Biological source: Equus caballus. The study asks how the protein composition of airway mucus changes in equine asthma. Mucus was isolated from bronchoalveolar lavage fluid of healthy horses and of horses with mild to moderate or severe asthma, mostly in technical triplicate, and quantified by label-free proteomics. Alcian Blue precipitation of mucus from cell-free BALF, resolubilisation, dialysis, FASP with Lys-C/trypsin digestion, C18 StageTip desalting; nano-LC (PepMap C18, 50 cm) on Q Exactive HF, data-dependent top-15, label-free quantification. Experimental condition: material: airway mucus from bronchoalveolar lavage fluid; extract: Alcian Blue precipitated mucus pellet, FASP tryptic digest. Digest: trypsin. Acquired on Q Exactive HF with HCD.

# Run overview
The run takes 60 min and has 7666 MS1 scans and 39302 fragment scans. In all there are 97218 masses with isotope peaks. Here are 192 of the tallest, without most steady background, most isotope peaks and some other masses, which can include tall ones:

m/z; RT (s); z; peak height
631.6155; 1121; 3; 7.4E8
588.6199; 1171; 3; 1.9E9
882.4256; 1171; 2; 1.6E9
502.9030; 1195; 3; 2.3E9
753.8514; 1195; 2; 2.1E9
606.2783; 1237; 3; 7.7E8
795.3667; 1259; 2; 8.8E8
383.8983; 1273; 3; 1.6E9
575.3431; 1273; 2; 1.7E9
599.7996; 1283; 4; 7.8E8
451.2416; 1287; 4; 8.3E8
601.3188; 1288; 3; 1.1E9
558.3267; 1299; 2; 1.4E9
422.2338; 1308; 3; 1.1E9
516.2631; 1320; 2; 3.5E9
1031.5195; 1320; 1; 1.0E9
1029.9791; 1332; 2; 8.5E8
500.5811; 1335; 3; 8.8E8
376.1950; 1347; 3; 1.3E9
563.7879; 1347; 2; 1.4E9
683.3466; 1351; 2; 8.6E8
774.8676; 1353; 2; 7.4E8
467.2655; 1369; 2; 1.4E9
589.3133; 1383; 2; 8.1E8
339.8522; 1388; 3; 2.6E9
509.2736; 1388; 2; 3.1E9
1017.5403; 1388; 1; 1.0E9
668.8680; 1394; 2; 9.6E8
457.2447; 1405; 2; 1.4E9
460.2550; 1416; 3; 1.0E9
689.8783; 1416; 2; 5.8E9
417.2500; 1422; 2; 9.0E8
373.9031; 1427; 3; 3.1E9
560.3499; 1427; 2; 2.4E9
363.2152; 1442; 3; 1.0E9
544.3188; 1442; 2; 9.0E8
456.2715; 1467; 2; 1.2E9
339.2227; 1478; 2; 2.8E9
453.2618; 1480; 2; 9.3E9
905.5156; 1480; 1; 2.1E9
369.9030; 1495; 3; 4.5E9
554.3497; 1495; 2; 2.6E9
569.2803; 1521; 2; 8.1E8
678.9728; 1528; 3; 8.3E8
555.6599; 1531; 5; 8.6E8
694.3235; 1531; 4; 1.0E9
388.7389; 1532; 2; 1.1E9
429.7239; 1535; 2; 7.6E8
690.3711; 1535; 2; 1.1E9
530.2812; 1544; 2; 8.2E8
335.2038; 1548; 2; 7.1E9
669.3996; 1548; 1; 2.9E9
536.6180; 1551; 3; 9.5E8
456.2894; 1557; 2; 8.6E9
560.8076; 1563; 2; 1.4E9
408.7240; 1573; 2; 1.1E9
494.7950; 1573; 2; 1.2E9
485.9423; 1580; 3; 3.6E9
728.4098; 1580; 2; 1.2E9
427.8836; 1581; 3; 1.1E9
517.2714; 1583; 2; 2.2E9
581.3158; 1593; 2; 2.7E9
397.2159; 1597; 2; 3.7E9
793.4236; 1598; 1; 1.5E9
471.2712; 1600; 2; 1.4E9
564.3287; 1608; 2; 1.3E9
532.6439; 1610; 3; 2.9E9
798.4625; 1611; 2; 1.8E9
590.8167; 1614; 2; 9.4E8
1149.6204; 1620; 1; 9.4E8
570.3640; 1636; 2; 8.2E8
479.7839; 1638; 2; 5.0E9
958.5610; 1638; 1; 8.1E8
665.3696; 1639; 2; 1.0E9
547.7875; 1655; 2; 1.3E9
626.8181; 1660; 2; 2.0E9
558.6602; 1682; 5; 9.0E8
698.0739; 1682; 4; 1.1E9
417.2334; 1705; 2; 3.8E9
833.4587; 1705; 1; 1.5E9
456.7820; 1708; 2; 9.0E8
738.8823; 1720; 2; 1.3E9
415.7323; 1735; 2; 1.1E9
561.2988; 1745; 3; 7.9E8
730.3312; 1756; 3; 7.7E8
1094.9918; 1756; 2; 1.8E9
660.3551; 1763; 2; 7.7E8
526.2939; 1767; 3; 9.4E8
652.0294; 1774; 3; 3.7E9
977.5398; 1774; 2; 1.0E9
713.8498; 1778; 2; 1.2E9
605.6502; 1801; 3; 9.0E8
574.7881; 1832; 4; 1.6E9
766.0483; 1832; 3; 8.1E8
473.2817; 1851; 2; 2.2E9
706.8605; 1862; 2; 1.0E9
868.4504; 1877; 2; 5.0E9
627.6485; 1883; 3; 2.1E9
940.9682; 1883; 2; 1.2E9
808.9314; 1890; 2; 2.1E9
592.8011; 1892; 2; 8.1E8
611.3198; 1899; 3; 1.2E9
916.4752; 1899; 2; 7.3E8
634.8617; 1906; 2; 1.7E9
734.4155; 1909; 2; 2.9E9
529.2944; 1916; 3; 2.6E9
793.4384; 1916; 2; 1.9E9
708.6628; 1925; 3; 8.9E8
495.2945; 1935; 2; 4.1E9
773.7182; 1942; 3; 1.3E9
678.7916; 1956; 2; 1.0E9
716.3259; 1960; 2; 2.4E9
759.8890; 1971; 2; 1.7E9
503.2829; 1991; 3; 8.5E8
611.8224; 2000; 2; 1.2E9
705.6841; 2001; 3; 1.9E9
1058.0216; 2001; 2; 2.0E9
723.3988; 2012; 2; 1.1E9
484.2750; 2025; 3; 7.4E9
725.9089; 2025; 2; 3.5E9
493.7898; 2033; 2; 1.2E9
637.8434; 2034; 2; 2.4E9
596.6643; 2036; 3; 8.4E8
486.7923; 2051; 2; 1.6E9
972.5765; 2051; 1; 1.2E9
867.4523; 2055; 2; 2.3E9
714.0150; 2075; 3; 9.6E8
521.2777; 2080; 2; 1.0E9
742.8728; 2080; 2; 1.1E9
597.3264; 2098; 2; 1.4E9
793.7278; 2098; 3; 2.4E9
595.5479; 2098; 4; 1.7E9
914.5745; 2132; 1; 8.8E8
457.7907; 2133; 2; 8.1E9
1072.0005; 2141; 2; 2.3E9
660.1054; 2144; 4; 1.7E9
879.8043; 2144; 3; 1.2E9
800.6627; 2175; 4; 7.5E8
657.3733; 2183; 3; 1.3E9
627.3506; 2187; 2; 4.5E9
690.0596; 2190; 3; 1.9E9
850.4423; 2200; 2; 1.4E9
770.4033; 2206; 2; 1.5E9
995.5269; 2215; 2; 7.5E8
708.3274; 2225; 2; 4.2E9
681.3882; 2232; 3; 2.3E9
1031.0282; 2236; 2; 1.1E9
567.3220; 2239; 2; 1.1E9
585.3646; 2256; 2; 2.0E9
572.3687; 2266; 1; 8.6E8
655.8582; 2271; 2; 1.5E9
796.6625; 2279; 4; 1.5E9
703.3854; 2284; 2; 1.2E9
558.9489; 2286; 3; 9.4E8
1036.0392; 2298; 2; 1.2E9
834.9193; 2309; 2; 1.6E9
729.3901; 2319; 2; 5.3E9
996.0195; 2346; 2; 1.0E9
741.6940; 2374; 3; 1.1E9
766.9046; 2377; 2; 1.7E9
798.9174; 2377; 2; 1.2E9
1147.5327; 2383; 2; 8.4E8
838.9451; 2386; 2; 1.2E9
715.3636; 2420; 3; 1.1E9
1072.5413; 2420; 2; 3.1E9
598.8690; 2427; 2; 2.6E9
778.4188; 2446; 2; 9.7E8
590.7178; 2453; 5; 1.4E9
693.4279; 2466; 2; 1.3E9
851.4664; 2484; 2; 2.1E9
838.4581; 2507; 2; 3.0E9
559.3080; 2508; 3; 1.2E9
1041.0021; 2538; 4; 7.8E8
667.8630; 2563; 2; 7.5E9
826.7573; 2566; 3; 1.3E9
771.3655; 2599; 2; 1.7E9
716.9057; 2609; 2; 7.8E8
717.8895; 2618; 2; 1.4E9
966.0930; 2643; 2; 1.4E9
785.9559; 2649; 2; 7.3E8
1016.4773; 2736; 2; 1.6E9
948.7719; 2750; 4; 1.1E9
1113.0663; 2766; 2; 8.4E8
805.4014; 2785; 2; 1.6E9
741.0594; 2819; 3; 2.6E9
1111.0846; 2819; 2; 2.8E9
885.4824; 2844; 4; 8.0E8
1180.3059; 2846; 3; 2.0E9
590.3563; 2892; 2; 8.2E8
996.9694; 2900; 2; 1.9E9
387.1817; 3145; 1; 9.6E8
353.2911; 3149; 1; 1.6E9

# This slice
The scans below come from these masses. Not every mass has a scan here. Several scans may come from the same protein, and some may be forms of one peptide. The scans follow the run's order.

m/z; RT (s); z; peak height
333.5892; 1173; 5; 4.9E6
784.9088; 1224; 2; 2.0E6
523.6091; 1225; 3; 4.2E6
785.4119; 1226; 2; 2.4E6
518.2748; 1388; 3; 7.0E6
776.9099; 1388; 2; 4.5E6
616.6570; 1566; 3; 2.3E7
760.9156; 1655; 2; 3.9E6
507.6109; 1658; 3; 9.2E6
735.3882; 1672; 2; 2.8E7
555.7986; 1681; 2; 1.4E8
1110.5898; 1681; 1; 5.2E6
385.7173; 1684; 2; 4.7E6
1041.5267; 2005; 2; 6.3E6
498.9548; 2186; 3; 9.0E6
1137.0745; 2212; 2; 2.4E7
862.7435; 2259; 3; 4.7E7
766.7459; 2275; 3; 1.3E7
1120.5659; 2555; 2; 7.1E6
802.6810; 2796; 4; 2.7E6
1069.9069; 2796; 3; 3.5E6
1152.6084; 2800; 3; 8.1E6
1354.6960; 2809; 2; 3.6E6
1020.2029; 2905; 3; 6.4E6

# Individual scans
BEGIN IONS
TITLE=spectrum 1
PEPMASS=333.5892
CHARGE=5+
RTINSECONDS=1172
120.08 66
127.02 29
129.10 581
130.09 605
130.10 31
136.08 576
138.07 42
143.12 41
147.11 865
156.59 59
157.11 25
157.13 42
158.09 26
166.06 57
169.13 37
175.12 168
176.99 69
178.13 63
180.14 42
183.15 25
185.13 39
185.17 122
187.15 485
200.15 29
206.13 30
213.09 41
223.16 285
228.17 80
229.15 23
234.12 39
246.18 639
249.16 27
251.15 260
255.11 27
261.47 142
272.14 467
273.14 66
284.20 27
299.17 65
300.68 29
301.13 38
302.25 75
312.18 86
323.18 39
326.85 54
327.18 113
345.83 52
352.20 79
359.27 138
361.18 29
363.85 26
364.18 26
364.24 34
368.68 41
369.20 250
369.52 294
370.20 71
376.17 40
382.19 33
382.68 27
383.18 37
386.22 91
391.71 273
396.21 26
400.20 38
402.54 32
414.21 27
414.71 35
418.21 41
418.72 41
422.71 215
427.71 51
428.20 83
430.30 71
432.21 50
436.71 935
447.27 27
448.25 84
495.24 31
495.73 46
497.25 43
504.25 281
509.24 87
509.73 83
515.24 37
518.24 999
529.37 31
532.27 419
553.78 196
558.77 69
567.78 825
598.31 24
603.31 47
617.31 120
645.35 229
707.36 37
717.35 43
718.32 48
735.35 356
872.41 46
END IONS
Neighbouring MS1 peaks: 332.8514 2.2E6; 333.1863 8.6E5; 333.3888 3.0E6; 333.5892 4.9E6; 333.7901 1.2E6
Interpretation: RDPQTHHYVVALVK as its M+1 isotope
Assignment confidence: very strong, 99%
Runners-up: none
From: Transferrin (TF, F6PKE1)
Identified fragments:
  147.11 y1 +K
  246.18 y2 +V
  359.27 y3 +L
  180.14 y3²⁺
  430.30 y4 +A
  529.37 y5 +V
  272.14 b2 +RD
  497.25 b4 +PQ
  735.35 b6 +TH
  872.41 b7 +H
  436.71 b7²⁺
  518.24 b8²⁺ +Y
  345.83 b8³⁺
  567.78 b9²⁺ +V
  617.31 b10²⁺ +V
  129.10 y1-H2O
  130.09 y1-NH3
  228.17 y2-H2O
  229.15 y2-NH3
  255.11 b2-NH3
  717.35 b6-H2O
  718.32 b6-NH3
  427.71 b7-H2O²⁺
  428.20 b7-NH3²⁺
  509.24 b8-H2O²⁺
  509.73 b8-NH3²⁺
  558.77 b9-H2O²⁺
  707.36 a6
  157.13 int AL-CO
  185.13 int AL
  213.09 int DP
  284.20 int VAL
  400.20 int HYV
  136.08 immonium Y

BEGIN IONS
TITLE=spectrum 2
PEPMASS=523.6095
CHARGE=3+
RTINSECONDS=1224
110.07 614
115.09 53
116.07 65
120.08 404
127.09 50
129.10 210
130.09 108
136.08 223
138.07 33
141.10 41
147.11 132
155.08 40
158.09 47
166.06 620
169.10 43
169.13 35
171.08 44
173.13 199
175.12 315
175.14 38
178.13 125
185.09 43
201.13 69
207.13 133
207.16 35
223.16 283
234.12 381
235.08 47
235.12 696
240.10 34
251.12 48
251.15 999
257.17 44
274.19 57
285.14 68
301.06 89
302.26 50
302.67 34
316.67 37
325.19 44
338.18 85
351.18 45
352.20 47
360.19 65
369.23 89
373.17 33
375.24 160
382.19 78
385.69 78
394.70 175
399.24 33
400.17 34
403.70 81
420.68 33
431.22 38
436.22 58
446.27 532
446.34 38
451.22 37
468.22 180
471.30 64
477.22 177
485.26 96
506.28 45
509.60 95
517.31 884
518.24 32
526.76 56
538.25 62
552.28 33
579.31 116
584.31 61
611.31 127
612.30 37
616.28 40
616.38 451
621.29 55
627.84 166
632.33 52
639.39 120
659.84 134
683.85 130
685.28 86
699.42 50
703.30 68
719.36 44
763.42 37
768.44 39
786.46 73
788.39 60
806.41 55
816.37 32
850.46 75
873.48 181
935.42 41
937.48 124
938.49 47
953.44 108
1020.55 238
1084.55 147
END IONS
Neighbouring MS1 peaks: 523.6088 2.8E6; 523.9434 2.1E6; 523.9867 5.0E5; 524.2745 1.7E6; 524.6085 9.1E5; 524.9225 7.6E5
Interpretation: LHPHFSSM(ox)VAATVR
Assignment confidence: very strong, 99%
Runners-up: none
From: Hexokinase-3 (HK3, F6Z3G9)
Identified fragments:
  175.12 y1 +R
  274.19 y2 +V
  375.24 y3 +T
  446.27 y4 +A
  517.31 y5 +A
  616.38 y6 +V
  763.42 y7 +M(ox)
  850.46 y8 +S
  937.48 y9 +S
  1084.55 y10 +F
  611.31 y11²⁺ +H
  659.84 y12²⁺ +P
  251.15 b2 +LH
  485.26 b4 +PH
  632.33 b5 +F
  316.67 b5²⁺
  719.36 b6 +S
  360.19 b6²⁺
  806.41 b7 +S
  403.70 b7²⁺
  953.44 b8 +M(ox)
  477.22 b8²⁺
  526.76 b9²⁺ +V
  158.09 y1-NH3
  257.17 y2-NH3
  699.42 y7-CH4SO
  873.48 y9-CH4SO
  1020.55 y10-CH4SO
  579.31 y11-CH4SO²⁺
  627.84 y12-CH4SO²⁺
  351.18 b6-H2O²⁺
  788.39 b7-H2O
  394.70 b7-H2O²⁺
  935.42 b8-H2O
  468.22 b8-H2O²⁺
  223.16 a2
  173.13 int TV-CO
  201.13 int TV
  207.13 int HP-CO
  235.08 int SM(ox)
  235.12 int HP
  285.14 int HF
  382.19 int PHF
  110.07 immonium H
  120.08 immonium F

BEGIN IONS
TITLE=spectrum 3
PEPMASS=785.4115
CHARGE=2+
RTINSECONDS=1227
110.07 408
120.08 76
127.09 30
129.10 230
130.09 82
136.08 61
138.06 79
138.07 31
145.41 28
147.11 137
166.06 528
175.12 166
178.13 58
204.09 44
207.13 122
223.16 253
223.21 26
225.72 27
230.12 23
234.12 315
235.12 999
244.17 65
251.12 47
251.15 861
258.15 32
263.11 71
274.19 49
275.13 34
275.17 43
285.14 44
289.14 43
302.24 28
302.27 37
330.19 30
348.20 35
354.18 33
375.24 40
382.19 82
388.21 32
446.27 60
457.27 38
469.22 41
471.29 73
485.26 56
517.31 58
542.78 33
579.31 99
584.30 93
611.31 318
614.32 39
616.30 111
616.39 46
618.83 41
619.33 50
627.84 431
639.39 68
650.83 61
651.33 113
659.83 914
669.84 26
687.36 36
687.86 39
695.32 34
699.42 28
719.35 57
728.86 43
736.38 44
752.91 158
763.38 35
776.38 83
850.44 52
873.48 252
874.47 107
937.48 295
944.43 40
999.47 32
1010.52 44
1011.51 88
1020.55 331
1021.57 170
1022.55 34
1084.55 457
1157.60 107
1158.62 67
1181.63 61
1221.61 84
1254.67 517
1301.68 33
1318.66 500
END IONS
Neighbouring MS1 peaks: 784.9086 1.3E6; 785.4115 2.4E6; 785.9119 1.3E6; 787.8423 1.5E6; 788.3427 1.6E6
Interpretation: LHPHFSSM(ox)VAATVR as its M+1 isotope
Assignment confidence: very strong, 99%
Runners-up: none
From: Hexokinase-3 (HK3, F6Z3G9)
Identified fragments:
  175.12 y1 +R
  274.19 y2 +V
  375.24 y3 +T
  446.27 y4 +A
  517.31 y5 +A
  850.44 y8 +SM(ox)V
  937.48 y9 +S
  1084.55 y10 +F
  542.78 y10²⁺
  1221.61 y11 +H
  611.31 y11²⁺
  1318.66 y12 +P
  659.83 y12²⁺
  251.15 b2 +LH
  348.20 b3 +P
  485.26 b4 +H
  699.42 y7-CH4SO
  873.48 y9-CH4SO
  1020.55 y10-CH4SO
  579.31 y11-CH4SO²⁺
  1254.67 y12-CH4SO
  627.84 y12-CH4SO²⁺
  650.83 y12-H2O²⁺
  651.33 y12-NH3²⁺
  330.19 b3-H2O
  614.32 b5-H2O
  223.16 a2
  457.27 a4
  752.91 prec-CH4SO²⁺
  207.13 int HP-CO
  235.12 int HP
  285.14 int HF
  382.19 int PHF
  469.22 int PHFS
  110.07 immonium H
  120.08 immonium F

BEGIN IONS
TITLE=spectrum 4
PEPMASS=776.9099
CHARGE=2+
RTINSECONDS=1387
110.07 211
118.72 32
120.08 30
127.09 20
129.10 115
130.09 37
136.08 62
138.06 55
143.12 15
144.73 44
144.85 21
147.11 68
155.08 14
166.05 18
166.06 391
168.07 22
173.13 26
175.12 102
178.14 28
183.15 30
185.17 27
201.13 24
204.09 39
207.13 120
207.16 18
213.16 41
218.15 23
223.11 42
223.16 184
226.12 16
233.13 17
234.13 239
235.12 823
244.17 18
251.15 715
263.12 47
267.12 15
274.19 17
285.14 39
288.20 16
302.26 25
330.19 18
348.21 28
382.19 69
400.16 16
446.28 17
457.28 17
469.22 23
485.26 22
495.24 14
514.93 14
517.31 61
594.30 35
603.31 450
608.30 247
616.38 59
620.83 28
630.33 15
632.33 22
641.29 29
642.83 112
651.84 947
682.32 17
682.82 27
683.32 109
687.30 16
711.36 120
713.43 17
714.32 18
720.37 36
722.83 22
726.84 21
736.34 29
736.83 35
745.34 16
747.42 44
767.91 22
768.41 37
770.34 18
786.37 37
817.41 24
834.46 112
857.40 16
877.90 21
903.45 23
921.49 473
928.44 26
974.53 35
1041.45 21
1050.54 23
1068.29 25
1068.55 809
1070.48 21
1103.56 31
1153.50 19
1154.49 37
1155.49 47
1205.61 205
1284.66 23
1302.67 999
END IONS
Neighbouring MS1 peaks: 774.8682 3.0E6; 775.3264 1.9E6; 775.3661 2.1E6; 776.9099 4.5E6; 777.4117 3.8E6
Relative to scan 2, the neutral mass is about 16.00 Da lighter. Recurring here: scan 2's b2, b4, b5, y1, y2, y4, y5 and y6. Shifted by that mass, divided by the ion's charge: that scan's b8²⁺ to 469.22, y7 to 747.42, y8 to 834.46, y9 to 921.49, y10 to 1068.55.
Interpretation: LHPHFSSMVAATVR
Assignment confidence: very strong, 99%
Runners-up: none
From: Hexokinase-3 (HK3, F6Z3G9)
Identified fragments:
  175.12 y1 +R
  274.19 y2 +V
  446.28 y4 +AT
  517.31 y5 +A
  616.38 y6 +V
  747.42 y7 +M
  834.46 y8 +S
  921.49 y9 +S
  1068.55 y10 +F
  1205.61 y11 +H
  603.31 y11²⁺
  1302.67 y12 +P
  651.84 y12²⁺
  720.37 y13²⁺ +H
  251.15 b2 +LH
  348.21 b3 +P
  485.26 b4 +H
  632.33 b5 +F
  469.22 b8²⁺ +SSM
  1050.54 y10-H2O
  594.30 y11-H2O²⁺
  1284.66 y12-H2O
  642.83 y12-H2O²⁺
  711.36 y13-H2O²⁺
  330.19 b3-H2O
  223.16 a2
  767.91 prec-H2O²⁺
  173.13 int TV-CO
  201.13 int TV
  207.13 int HP-CO
  235.12 int HP
  285.14 int HF
  382.19 int PHF
  687.30 int PHFSSM
  110.07 immonium H
  120.08 immonium F
  768.41 prec-H2O²⁺+i

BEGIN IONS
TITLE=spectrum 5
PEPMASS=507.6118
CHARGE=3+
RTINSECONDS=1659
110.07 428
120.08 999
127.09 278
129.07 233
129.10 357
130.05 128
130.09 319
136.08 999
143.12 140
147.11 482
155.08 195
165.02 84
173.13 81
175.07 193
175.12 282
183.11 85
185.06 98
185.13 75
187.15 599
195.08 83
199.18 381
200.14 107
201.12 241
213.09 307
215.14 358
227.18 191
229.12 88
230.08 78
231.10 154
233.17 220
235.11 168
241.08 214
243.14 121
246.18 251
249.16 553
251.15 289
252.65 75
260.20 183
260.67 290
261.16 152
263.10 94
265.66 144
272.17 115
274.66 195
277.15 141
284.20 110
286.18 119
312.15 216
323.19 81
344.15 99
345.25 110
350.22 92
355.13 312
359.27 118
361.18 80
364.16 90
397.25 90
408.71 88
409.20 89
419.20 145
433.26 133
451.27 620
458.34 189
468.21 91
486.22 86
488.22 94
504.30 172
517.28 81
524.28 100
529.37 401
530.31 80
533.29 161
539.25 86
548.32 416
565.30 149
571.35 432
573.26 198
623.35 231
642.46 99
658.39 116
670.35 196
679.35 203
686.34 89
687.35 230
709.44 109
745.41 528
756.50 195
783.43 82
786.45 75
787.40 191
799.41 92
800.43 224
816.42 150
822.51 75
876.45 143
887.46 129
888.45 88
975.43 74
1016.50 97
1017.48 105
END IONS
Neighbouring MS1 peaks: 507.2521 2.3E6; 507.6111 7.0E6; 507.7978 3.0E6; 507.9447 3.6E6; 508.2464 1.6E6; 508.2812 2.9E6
Interpretation: LHVTPPMSSPDVLK
Assignment confidence: very strong, 99%
Runners-up: none
From: Sulfide:quinone oxidoreductase, mitochondrial (SQOR, F6Y205)
Identified fragments:
  147.11 y1 +K
  260.20 y2 +L
  359.27 y3 +V
  571.35 y5 +PD
  286.18 y5²⁺
  658.39 y6 +S
  745.41 y7 +S
  876.45 y8 +M
  251.15 b2 +LH
  350.22 b3 +V
  451.27 b4 +T
  548.32 b5 +P
  274.66 b5²⁺
  323.19 b6²⁺ +P
  129.10 y1-H2O
  130.09 y1-NH3
  433.26 b4-H2O
  530.31 b5-H2O
  265.66 b5-H2O²⁺
  110.07 immonium H

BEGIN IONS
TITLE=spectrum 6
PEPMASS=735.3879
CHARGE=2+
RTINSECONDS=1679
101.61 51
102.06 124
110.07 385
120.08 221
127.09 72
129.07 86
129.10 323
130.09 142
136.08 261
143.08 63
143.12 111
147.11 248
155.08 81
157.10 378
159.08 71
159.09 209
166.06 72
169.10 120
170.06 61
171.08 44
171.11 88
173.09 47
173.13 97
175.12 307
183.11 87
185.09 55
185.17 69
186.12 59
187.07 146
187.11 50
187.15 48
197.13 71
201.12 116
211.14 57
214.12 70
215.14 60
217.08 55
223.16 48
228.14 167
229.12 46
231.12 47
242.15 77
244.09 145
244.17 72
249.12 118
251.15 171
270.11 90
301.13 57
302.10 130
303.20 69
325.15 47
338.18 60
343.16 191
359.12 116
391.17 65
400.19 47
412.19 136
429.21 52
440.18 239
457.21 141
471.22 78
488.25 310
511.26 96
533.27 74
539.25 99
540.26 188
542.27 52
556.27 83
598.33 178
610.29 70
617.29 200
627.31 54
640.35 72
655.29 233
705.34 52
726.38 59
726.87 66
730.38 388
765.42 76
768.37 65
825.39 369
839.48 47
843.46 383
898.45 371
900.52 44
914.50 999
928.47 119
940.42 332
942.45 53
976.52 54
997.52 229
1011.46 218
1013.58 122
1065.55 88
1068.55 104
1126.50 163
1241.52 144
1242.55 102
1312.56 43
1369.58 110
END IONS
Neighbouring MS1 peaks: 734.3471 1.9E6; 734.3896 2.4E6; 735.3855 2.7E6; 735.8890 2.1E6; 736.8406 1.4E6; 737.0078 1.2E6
Interpretation: VGADNVAIIEPSER
Assignment confidence: very strong, 99%
Runners-up: none
From: Sulfide:quinone oxidoreductase, mitochondrial (SQOR, F6Y205)
Identified fragments:
  175.12 y1 +R
  488.25 y4 +PSE
  617.29 y5 +E
  730.38 y6 +I
  843.46 y7 +I
  914.50 y8 +A
  157.10 b2 +VG
  228.14 b3 +A
  343.16 b4 +D
  457.21 b5 +N
  556.27 b6 +V
  627.31 b7 +A
  471.22 y4-NH3
  325.15 b4-H2O
  440.18 b5-NH3
  539.25 b6-NH3
  610.29 b7-NH3
  129.10 a2
  429.21 a5
  726.38 prec-H2O²⁺
  726.87 prec-NH3²⁺
  244.09 int GAD
  400.19 int ADNV
  102.06 immonium E
Likely co-fragmented peptide: AAVYHYFISDGVK (2+), giving b2 143.08, y1 147.11, b3 242.15, y3 303.20, b5 542.27, b6 705.34, y7 765.42

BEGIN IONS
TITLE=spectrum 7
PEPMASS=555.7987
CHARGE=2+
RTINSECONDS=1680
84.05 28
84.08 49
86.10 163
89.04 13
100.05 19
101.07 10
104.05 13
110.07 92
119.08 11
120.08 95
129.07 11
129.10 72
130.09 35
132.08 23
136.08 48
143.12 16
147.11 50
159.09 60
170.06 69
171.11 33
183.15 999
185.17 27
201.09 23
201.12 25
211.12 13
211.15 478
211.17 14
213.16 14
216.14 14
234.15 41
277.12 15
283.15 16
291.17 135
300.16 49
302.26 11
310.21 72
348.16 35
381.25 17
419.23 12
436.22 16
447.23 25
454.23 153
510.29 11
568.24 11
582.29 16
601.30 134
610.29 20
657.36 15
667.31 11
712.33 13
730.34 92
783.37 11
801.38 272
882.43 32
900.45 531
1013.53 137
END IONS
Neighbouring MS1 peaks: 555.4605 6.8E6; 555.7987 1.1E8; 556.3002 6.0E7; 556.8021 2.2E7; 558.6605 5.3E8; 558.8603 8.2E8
Interpretation: PIVAEFYGSK
Assignment confidence: very strong, 99%
Runners-up: none
From: Transferrin (TF, F6PKE1)
Identified fragments:
  147.11 y1 +K
  234.15 y2 +S
  291.17 y3 +G
  454.23 y4 +Y
  601.30 y5 +F
  730.34 y6 +E
  801.38 y7 +A
  900.45 y8 +V
  1013.53 y9 +I
  211.15 b2 +PI
  310.21 b3 +V
  381.25 b4 +A
  510.29 b5 +E
  657.36 b6 +F
  129.10 y1-H2O
  130.09 y1-NH3
  216.14 y2-H2O
  436.22 y4-H2O
  712.33 y6-H2O
  783.37 y7-H2O
  882.43 y8-H2O
  183.15 a2
  143.12 int VA-CO
  171.11 int VA
  185.17 int IV-CO
  201.09 int AE
  213.16 int IV
  277.12 int EF
  300.16 int VAE
  348.16 int AEF
  447.23 int VAEF
  84.05 immonium E-H2O
  84.08 immonium K-NH3
  86.10 immonium L/I
  120.08 immonium F
  136.08 immonium Y

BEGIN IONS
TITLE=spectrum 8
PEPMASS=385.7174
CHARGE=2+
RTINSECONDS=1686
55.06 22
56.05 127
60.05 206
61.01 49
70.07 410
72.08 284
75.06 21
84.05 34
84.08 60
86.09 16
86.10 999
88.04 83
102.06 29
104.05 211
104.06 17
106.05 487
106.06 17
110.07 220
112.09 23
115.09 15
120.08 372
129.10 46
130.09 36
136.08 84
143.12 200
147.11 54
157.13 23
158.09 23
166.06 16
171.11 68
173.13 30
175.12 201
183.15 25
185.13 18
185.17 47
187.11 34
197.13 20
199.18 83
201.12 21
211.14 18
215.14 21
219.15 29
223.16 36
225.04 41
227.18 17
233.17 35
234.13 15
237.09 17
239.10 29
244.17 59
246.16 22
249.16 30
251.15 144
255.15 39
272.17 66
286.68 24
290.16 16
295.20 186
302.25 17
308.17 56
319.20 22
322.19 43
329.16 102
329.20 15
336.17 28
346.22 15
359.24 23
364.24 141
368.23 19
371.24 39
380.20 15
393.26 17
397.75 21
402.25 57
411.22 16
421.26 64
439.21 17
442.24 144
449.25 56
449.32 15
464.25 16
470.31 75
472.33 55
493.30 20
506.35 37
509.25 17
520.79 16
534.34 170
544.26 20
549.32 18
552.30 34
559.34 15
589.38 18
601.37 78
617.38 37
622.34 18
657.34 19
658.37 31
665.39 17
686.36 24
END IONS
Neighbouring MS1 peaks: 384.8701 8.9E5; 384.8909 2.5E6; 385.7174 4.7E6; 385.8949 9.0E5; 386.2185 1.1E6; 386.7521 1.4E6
Interpretation: LLHLGMS
Assignment confidence: strong, 90%
Runners-up: none
From: Sulfide:quinone oxidoreductase, mitochondrial (SQOR, F6Y205)
Identified fragments:
  106.05 y1 +S
  237.09 y2 +M
  544.26 y5 +HLG
  657.34 y6 +L
  227.18 b2 +LL
  364.24 b3 +H
  534.34 b5 +LG
  665.39 b6 +M
  88.04 y1-H2O
  346.22 b3-H2O
  199.18 a2
  506.35 a5
  308.17 int HLG
  421.26 int LHLG
  439.21 int HLGM
  60.05 immonium S
  86.10 immonium L/I
  104.05 immonium M
  110.07 immonium H
Likely co-fragmented peptide: RGDLPFVVPR (3+), giving y1 175.12, y2 272.17, b3 329.16, y3 371.24, b4 442.24, y4 470.31, y5 617.38, b6 686.36

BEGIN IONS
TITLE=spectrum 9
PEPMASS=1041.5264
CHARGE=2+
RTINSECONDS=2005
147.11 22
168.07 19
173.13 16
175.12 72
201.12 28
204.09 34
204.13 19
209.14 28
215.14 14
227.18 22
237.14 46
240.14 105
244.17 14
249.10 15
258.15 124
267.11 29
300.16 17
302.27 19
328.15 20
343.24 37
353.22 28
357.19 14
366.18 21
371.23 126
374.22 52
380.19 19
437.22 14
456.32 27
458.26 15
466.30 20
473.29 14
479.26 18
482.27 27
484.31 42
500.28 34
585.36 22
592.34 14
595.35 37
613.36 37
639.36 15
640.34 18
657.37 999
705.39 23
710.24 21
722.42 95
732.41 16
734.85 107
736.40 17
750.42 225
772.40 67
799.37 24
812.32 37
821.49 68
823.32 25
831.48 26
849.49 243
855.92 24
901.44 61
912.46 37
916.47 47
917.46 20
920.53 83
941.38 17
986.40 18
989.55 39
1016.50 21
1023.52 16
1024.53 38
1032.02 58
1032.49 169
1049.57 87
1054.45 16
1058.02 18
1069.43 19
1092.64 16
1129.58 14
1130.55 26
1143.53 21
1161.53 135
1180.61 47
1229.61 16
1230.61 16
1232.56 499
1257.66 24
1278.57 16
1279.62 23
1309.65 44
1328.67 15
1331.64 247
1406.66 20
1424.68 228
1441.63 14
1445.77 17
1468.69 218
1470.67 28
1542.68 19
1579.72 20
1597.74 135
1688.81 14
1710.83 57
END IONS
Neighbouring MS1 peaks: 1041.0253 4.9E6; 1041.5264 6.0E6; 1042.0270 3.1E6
Interpretation: GSILLEHVAEMEDPSVGAAR as its M+1 isotope
Assignment confidence: very strong, 99%
Runners-up: none
From: Hexokinase-3 (HK3, F6Z3G9)
Identified fragments:
  175.12 y1 +R
  374.22 y4 +GAA
  473.29 y5 +V
  657.37 y7 +PS
  772.40 y8 +D
  901.44 y9 +E
  1032.49 y10 +M
  1161.53 y11 +E
  1232.56 y12 +A
  1331.64 y13 +V
  1468.69 y14 +H
  734.85 y14²⁺
  1597.74 y15 +E
  799.37 y15²⁺
  1710.83 y16 +L
  855.92 y16²⁺
  912.46 y17²⁺ +L
  258.15 b3 +GSI
  371.23 b4 +L
  484.31 b5 +L
  613.36 b6 +E
  750.42 b7 +H
  849.49 b8 +V
  920.53 b9 +A
  1049.57 b10 +E
  1180.61 b11 +M
  1309.65 b12 +E
  1424.68 b13 +D
  357.19 y4-NH3
  639.36 y7-H2O
  640.34 y7-NH3
  1579.72 y15-H2O
  240.14 b3-H2O
  353.22 b4-H2O
  466.30 b5-H2O
  595.35 b6-H2O
  732.41 b7-H2O
  831.48 b8-H2O
  1406.66 b13-H2O
  343.24 a4
  456.32 a5
  585.36 a6
  722.42 a7
  821.49 a8
  1032.02 prec-H2O²⁺
  173.13 int SI-CO
  201.12 int SI
  209.14 int HV-CO
  227.18 int IL
  237.14 int HV
  249.10 int EH-H2O
  267.11 int EH
  300.16 int VAE
  366.18 int EHV
  380.19 int LEH
  437.22 int EHVA
  479.26 int LEHV

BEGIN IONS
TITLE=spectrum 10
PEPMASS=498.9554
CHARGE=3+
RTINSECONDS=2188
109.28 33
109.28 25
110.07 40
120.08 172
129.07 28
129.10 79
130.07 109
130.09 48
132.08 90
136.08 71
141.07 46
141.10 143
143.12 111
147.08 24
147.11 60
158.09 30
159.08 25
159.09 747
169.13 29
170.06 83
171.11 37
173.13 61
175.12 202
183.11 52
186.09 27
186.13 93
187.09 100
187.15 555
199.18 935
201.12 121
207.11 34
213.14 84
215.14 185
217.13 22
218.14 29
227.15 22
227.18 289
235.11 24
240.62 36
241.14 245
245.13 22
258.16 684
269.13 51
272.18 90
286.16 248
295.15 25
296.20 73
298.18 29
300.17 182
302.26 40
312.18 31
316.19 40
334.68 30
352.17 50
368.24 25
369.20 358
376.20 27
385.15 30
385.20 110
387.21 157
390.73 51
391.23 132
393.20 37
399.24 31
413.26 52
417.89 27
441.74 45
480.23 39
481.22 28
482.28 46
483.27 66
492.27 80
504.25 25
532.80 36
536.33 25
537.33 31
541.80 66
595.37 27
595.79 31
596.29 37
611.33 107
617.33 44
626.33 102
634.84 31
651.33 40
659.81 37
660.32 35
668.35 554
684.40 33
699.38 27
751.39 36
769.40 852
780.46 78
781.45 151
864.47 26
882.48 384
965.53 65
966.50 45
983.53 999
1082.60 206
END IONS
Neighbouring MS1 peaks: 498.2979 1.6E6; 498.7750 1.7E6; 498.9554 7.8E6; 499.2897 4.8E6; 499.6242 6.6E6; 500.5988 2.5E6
Interpretation: ILWVTLTGIEGHR
Assignment confidence: very strong, 99%
Runners-up: none
From: Hexokinase-3 (HK3, F6Z3G9)
Identified fragments:
  175.12 y1 +R
  312.18 y2 +H
  369.20 y3 +G
  611.33 y5 +IE
  668.35 y6 +G
  334.68 y6²⁺
  769.40 y7 +T
  385.20 y7²⁺
  882.48 y8 +L
  441.74 y8²⁺
  983.53 y9 +T
  492.27 y9²⁺
  1082.60 y10 +V
  541.80 y10²⁺
  634.84 y11²⁺ +W
  227.18 b2 +IL
  413.26 b3 +W
  158.09 y1-NH3
  295.15 y2-NH3
  480.23 y4-H2O
  481.22 y4-NH3
  240.62 y4-H2O²⁺
  751.39 y7-H2O
  376.20 y7-H2O²⁺
  864.47 y8-H2O
  966.50 y9-NH3
  483.27 y9-H2O²⁺
  532.80 y10-H2O²⁺
  626.33 y11-NH3²⁺
  595.37 b5-H2O
  199.18 a2
  143.12 int GI-CO
  171.11 int GI
  173.13 int VT-CO
  183.11 int VT-H2O
  187.15 int TL-CO
  201.12 int VT
  215.14 int TL
  258.16 int WV-CO
  286.16 int WV
  298.18 int TLT-H2O
  300.17 int LW
  316.19 int TLT
  387.21 int WVT
  399.24 int LWV
  110.07 immonium H
  159.09 immonium W

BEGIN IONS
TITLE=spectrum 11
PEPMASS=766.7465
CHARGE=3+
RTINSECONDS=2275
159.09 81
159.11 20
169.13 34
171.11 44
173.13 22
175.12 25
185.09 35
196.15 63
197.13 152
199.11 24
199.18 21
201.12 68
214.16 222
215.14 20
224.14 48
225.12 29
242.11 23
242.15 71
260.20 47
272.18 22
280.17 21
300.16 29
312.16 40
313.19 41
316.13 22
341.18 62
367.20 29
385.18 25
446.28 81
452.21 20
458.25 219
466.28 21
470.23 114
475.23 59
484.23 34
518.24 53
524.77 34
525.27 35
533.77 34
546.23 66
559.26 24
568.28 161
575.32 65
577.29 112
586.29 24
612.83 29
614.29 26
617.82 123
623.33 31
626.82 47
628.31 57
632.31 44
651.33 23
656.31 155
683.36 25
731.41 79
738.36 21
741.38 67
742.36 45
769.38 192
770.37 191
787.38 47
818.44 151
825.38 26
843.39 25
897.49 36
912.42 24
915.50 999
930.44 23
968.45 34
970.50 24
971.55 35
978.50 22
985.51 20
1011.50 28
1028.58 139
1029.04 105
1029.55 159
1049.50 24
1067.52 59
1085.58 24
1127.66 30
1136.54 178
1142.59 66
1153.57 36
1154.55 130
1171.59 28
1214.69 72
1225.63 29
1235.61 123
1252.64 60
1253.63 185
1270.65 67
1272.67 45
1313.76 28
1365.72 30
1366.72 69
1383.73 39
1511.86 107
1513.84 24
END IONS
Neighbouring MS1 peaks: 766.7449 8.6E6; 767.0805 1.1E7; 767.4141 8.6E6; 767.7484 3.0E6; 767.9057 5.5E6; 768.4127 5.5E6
Interpretation: QLSSSFHPTVSVIPSGVEWIK
Assignment confidence: very strong, 99%
Runners-up: none
From: Sulfide:quinone oxidoreductase, mitochondrial (SQOR, F6Y205)
Identified fragments:
  260.20 y2 +IK
  446.28 y3 +W
  575.32 y4 +E
  731.41 y6 +GV
  818.44 y7 +S
  915.50 y8 +P
  458.25 y8²⁺
  1028.58 y9 +I
  1127.66 y10 +V
  1214.69 y11 +S
  1313.76 y12 +V
  1511.86 y14 +PT
  1029.04 y19²⁺
  1085.58 y20²⁺ +L
  242.15 b2 +QL
  787.38 b7
  1171.59 b11
  586.29 b11²⁺
  1270.65 b12 +V
  1383.73 b13 +I
  897.49 y8-H2O
  224.14 b2-H2O
  225.12 b2-NH3
  312.16 b3-NH3
  632.31 b6-H2O
  385.18 b7-H2O²⁺
  968.45 b9-NH3
  1067.52 b10-NH3
  533.77 b10-H2O²⁺
  1153.57 b11-H2O
  1154.55 b11-NH3
  577.29 b11-H2O²⁺
  1252.64 b12-H2O
  1253.63 b12-NH3
  626.82 b12-H2O²⁺
  1365.72 b13-H2O
  1366.72 b13-NH3
  683.36 b13-H2O²⁺
  1011.50 b19-NH3²⁺
  214.16 a2
  171.11 int PT-CO
  173.13 int LS-CO
  185.09 int PS
  199.11 int PT
  201.12 int LS
  242.11 int PSG
  316.13 int EW
  341.18 int PSGV
  470.23 int PSGVE
  656.31 int PSGVEW
  159.09 immonium W
  1029.55 y19²⁺+i

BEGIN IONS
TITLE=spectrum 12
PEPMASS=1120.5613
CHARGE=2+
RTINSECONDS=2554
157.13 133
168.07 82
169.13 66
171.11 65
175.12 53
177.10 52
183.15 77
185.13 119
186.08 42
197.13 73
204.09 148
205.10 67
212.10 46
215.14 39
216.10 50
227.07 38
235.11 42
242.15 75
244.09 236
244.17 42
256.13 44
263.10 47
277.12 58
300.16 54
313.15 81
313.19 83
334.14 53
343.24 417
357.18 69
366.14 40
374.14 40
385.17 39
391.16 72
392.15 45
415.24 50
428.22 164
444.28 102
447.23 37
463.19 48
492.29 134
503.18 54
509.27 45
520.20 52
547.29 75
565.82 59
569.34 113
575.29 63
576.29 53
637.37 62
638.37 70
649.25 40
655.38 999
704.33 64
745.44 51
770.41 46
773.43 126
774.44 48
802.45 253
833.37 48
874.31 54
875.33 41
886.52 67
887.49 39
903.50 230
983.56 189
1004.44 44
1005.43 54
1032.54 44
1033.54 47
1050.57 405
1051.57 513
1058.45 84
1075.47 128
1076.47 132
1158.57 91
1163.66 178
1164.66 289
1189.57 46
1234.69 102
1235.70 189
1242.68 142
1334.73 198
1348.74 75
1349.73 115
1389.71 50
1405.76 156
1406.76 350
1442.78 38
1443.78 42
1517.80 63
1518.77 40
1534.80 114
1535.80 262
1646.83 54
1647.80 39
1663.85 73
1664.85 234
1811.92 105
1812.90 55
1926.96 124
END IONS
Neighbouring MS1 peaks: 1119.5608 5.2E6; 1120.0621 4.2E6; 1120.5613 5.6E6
Interpretation: ALQDFEEGNAIFTFPNTPVK as its M+2 isotope
Assignment confidence: moderate, 65%
Runners-up: ALQDFEEGN(deam)AIFTFPNTPVK as its M+1 isotope [very weak, 35%]
The extra dalton could be deamidation or an isotope peak.
From: Sulfide:quinone oxidoreductase, mitochondrial (SQOR, F6Y205)
Identified fragments (first sequence):
  343.24 y3 +PVK
  444.28 y4 +T
  655.38 y6 +PN
  802.45 y7 +F
  903.50 y8 +T
  1050.57 y9 +F
  1163.66 y10 +I
  1234.69 y11 +A
  1348.74 y12 +N
  1405.76 y13 +G
  1534.80 y14 +E
  1663.85 y15 +E
  185.13 b2 +AL
  313.19 b3 +Q
  428.22 b4 +D
  704.33 b6 +FE
  833.37 b7 +E
  1004.44 b9 +GN
  1075.47 b10 +A
  637.37 y6-H2O
  1033.54 y9-NH3
  1646.83 y15-NH3
  1058.45 b10-NH3
  157.13 a2
  313.15 int PNT
  357.18 int LQD
  374.14 int DFE-H2O
  391.16 int QDF
  392.15 int DFE
  463.19 int FEEG
  509.27 int PNTPV
  520.20 int QDFE
  1051.57 y9+i
  1076.47 b10+i
  1164.66 y10+i
  1235.70 y11+i
  1349.73 y12+i
  1406.76 y13+i
  1535.80 y14+i
  1664.85 y15+i

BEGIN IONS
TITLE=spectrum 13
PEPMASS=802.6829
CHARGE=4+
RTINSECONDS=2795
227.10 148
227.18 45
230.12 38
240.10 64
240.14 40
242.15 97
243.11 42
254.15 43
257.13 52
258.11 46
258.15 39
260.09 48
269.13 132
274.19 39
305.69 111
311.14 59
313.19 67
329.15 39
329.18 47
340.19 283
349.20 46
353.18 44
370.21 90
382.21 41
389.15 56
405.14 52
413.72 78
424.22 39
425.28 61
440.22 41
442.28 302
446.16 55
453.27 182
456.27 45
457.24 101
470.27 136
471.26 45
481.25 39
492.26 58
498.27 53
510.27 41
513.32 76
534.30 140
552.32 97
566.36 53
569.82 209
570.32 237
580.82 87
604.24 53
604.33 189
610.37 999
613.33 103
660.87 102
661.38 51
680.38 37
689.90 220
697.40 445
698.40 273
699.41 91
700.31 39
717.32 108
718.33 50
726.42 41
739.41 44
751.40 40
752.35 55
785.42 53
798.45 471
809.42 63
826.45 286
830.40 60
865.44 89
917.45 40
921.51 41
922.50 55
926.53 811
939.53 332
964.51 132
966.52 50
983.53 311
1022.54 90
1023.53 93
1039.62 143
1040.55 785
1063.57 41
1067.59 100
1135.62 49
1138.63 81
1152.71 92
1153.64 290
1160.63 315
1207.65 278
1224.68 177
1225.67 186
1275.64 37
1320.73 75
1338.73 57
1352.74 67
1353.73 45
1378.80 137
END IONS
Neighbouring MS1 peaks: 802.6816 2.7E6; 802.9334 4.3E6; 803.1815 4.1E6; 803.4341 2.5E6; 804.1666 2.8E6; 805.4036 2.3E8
Interpretation: VTGAQLQQIQASLLGSMEQALGGQTSPAPAVR
Assignment confidence: very strong, 99%
Runners-up: none
From: Hexokinase-3 (HK3, F6Z3G9)
Identified fragments:
  274.19 y2 +VR
  442.28 y4 +PA
  513.32 y5 +A
  610.37 y6 +P
  305.69 y6²⁺
  697.40 y7 +S
  349.20 y7²⁺
  798.45 y8 +T
  983.53 y10 +GQ
  1040.55 y11 +G
  1153.64 y12 +L
  1224.68 y13 +A
  1352.74 y14 +Q
  258.15 b3 +VTG
  329.18 b4 +A
  457.24 b5 +Q
  570.32 b6 +L
  826.45 b8 +QQ
  939.53 b9 +I
  1067.59 b10 +Q
  1138.63 b11 +A
  1225.67 b12 +S
  1338.73 b13 +L
  1022.54 y11-H2O
  1023.53 y11-NH3
  1135.62 y12-H2O
  604.33 y13-NH3²⁺
  240.14 b3-H2O
  440.22 b5-NH3
  552.32 b6-H2O
  680.38 b7-H2O
  809.42 b8-NH3
  921.51 b9-H2O
  922.50 b9-NH3
  1207.65 b12-H2O
  1320.73 b13-H2O
  227.18 int LL
  230.12 int QT
  240.10 int EQ-H2O
  242.15 int QL
  243.11 int GGQ
  257.13 int QQ
  258.11 int EQ
  311.14 int EQA-H2O
  313.19 int AQL
  329.15 int EQA
  353.18 int SPAP
  370.21 int QLQ
  405.14 int GSME
  498.27 int QLQQ

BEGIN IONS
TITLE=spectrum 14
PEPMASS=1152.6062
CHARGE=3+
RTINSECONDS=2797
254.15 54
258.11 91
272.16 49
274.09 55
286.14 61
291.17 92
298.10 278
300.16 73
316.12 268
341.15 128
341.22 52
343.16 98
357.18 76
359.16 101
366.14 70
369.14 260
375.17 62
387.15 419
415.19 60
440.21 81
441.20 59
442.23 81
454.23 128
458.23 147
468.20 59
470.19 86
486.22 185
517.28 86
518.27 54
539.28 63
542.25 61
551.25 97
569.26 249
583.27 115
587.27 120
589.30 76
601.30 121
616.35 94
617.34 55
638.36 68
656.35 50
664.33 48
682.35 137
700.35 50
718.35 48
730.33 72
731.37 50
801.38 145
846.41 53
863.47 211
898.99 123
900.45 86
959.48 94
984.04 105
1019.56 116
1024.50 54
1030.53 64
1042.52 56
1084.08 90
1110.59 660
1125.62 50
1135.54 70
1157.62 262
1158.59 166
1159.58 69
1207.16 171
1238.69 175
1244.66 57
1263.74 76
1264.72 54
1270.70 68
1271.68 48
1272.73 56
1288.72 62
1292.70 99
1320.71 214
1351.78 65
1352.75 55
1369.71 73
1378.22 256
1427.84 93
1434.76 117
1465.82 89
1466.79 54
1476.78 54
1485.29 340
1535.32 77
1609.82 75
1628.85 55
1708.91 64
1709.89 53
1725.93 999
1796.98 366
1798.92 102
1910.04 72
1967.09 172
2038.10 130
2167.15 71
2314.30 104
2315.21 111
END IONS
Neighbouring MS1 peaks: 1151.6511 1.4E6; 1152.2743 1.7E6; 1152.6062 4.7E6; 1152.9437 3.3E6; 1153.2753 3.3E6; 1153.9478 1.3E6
Interpretation: EADAVTIDGGLVFEAGLAPYNLKPIVAEFYGSK as its M+1 isotope
Assignment confidence: very strong, 99%
Runners-up: none
From: Transferrin (TF, F6PKE1)
Identified fragments:
  291.17 y3 +GSK
  454.23 y4 +Y
  601.30 y5 +F
  730.33 y6 +E
  801.38 y7 +A
  900.45 y8 +V
  1110.59 y10 +PI
  1238.69 y11 +K
  1351.78 y12 +L
  1465.82 y13 +N
  1628.85 y14 +Y
  1725.93 y15 +P
  863.47 y15²⁺
  1796.98 y16 +A
  898.99 y16²⁺
  1910.04 y17 +L
  1967.09 y18 +G
  984.04 y18²⁺
  2038.10 y19 +A
  1019.56 y19²⁺
  2167.15 y20 +E
  1084.08 y20²⁺
  1157.62 y21²⁺ +F
  1207.16 y22²⁺ +V
  1320.71 y25²⁺ +GGL
  1378.22 y26²⁺ +D
  1434.76 y27²⁺ +I
  1485.29 y28²⁺ +T
  316.12 b3 +EAD
  387.15 b4 +A
  486.22 b5 +V
  587.27 b6 +T
  700.35 b7 +I
  1042.52 b11
  1708.91 y15-NH3
  1369.71 y26-NH3²⁺
  1476.78 y28-NH3²⁺
  298.10 b3-H2O
  369.14 b4-H2O
  569.26 b6-H2O
  682.35 b7-H2O
  1024.50 b11-H2O
  359.16 a4
  458.23 a5
  258.11 int ADA
  286.14 int DAV
  300.16 int VAE
  343.16 int IDGG
  357.18 int ADAV
  375.17 int PYN
  616.35 int PYNLK

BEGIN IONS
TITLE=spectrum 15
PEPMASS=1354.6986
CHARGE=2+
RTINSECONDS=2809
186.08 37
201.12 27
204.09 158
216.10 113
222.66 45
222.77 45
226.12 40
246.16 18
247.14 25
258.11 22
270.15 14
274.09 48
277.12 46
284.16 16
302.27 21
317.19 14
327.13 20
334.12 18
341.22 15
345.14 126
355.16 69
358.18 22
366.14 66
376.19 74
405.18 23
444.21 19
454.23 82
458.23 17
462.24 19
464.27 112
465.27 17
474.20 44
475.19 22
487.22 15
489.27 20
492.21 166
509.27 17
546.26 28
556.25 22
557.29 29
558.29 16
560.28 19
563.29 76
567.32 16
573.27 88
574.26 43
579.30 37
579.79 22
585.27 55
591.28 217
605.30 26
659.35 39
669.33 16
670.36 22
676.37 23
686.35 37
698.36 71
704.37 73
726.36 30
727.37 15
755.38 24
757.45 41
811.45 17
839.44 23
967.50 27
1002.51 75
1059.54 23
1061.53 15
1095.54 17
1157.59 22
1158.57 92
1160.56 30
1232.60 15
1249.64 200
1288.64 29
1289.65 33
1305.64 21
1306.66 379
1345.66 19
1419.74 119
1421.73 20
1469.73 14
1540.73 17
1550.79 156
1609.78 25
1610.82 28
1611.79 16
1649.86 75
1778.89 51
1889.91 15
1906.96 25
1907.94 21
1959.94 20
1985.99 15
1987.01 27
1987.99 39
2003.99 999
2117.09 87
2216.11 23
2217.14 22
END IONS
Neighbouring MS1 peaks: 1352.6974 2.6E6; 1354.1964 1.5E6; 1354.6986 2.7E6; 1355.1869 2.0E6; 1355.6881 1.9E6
Interpretation: SQEFVIPQEVMLGPGQQLFDFAAR as its M+1 isotope
Assignment confidence: very strong, 99%
Runners-up: none
From: Hexokinase-3 (HK3, F6Z3G9)
Identified fragments:
  246.16 y2 +AR
  317.19 y3 +A
  579.30 y5 +DF
  726.36 y6 +F
  839.44 y7 +L
  967.50 y8 +Q
  1249.64 y11 +PGQ
  1306.66 y12 +G
  1419.74 y13 +L
  1550.79 y14 +M
  1649.86 y15 +V
  1778.89 y16 +E
  1906.96 y17 +Q
  1002.51 y18²⁺ +P
  2117.09 y19 +I
  216.10 b2 +SQ
  345.14 b3 +E
  492.21 b4 +F
  591.28 b5 +V
  704.37 b6 +I
  1157.59 b10
  1985.99 y18-H2O
  327.13 b3-H2O
  474.20 b4-H2O
  573.27 b5-H2O
  574.26 b5-NH3
  686.35 b6-H2O
  563.29 a5
  676.37 a6
  1345.66 prec-NH3²⁺
  226.12 int PQ
  247.14 int FV
  258.11 int QE
  277.12 int EF
  355.16 int PQE
  358.18 int EFV-H2O
  376.19 int EFV
  405.18 int QEF
  454.23 int PQEV
  489.27 int EFVI
  585.27 int PQEVM
  698.36 int PQEVML
  1987.01 y18-H2O+i

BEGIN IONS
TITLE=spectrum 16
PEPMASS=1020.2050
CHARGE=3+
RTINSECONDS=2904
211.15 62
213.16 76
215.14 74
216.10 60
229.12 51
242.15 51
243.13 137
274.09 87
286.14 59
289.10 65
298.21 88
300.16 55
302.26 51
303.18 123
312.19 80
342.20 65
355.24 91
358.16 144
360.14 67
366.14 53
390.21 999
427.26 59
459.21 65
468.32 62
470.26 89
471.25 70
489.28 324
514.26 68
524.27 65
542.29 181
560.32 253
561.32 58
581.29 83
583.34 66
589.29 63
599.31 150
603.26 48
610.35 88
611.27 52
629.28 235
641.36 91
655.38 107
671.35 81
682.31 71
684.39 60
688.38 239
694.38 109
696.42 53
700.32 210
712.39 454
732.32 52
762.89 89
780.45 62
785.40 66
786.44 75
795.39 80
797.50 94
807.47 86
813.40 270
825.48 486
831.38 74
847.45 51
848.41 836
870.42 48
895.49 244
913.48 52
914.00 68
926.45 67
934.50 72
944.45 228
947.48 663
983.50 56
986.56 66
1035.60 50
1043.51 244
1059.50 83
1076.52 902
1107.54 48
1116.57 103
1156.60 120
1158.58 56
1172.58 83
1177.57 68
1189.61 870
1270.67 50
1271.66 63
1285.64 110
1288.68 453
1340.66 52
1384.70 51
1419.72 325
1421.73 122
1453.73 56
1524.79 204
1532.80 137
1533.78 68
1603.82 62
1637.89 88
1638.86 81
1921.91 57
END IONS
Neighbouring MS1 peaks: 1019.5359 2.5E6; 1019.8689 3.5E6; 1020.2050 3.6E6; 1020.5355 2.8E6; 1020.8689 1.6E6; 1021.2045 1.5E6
Interpretation: AILEDLGLPLTSDDALMVLEVC(cam)QAVSQR as its M+2 isotope
Assignment confidence: very strong, 98%
Runners-up: none
From: Hexokinase-3 (HK3, F6Z3G9)
Identified fragments:
  303.18 y2 +QR
  390.21 y3 +S
  489.28 y4 +V
  560.32 y5 +A
  688.38 y6 +Q
  848.41 y7 +C(cam)
  947.48 y8 +V
  1076.52 y9 +E
  1189.61 y10 +L
  1288.68 y11 +V
  1419.72 y12 +M
  1532.80 y13 +L
  1116.57 y20²⁺
  298.21 b3 +AIL
  427.26 b4 +E
  542.29 b5 +D
  712.39 b7 +LG
  825.48 b8 +L
  1524.79 b15
  671.35 y6-NH3
  831.38 y7-NH3
  1059.50 y9-NH3
  1172.58 y10-NH3
  1270.67 y11-H2O
  1271.66 y11-NH3
  524.27 b5-H2O
  694.38 b7-H2O
  807.47 b8-H2O
  211.15 int LP
  213.16 int VL
  215.14 int LT
  216.10 int SQ
  229.12 int DL
  243.13 int LE
  289.10 int C(cam)Q
  300.16 int DAL
  312.19 int PLT
  342.20 int VLE
  358.16 int LED
  360.14 int C(cam)QA
  459.21 int VC(cam)QA
  514.26 int PLTSD
  629.28 int PLTSDD

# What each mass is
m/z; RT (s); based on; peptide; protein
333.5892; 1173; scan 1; RDPQTHHYVVALVK as its M+1 isotope; Transferrin (F6PKE1)
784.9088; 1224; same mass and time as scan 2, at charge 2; LHPHFSSM(ox)VAATVR; HK3
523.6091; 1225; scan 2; LHPHFSSM(ox)VAATVR; HK3
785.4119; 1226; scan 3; LHPHFSSM(ox)VAATVR as its M+1 isotope; HK3
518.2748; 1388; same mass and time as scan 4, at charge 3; LHPHFSSMVAATVR; HK3
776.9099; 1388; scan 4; LHPHFSSMVAATVR; HK3
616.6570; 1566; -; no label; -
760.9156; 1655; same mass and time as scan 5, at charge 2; LHVTPPMSSPDVLK; SQOR
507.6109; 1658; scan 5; LHVTPPMSSPDVLK; SQOR
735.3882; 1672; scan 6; VGADNVAIIEPSER; SQOR
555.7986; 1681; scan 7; PIVAEFYGSK; Transferrin (F6PKE1)
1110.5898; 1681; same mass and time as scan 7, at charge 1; PIVAEFYGSK; Transferrin (F6PKE1)
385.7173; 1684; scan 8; LLHLGMS; SQOR
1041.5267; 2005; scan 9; GSILLEHVAEMEDPSVGAAR as its M+1 isotope; HK3
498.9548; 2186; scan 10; ILWVTLTGIEGHR; HK3
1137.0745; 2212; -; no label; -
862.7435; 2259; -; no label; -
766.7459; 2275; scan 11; QLSSSFHPTVSVIPSGVEWIK; SQOR
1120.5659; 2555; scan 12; ALQDFEEGNAIFTFPNTPVK as its M+2 isotope (uncertain); SQOR
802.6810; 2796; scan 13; VTGAQLQQIQASLLGSMEQALGGQTSPAPAVR; HK3
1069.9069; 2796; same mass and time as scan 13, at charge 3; VTGAQLQQIQASLLGSMEQALGGQTSPAPAVR; HK3
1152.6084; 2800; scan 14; EADAVTIDGGLVFEAGLAPYNLKPIVAEFYGSK as its M+1 isotope; Transferrin (F6PKE1)
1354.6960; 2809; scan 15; SQEFVIPQEVMLGPGQQLFDFAAR as its M+1 isotope; HK3
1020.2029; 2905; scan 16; AILEDLGLPLTSDDALMVLEVC(cam)QAVSQR as its M+2 isotope; HK3

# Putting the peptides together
- Scans 1, 7 and 14: 3 peptides of Transferrin (TF, F6PKE1). These scans cover residues 31-77 of its 656 residues.
- Scans 2, 3, 4, 9, 10, 13, 15 and 16: 6 peptides of Hexokinase-3 (HK3, F6Z3G9). These scans cover residues 42-73, 105-117, 122-145, 345-364, 809-836 and 874-887 of its 924 residues.
- Scans 5, 6, 8, 11 and 12: 5 peptides of Sulfide:quinone oxidoreductase, mitochondrial (SQOR, F6Y205). These scans cover residues 66-79, 95-115, 181-200, 292-305 and 444-450 of its 450 residues.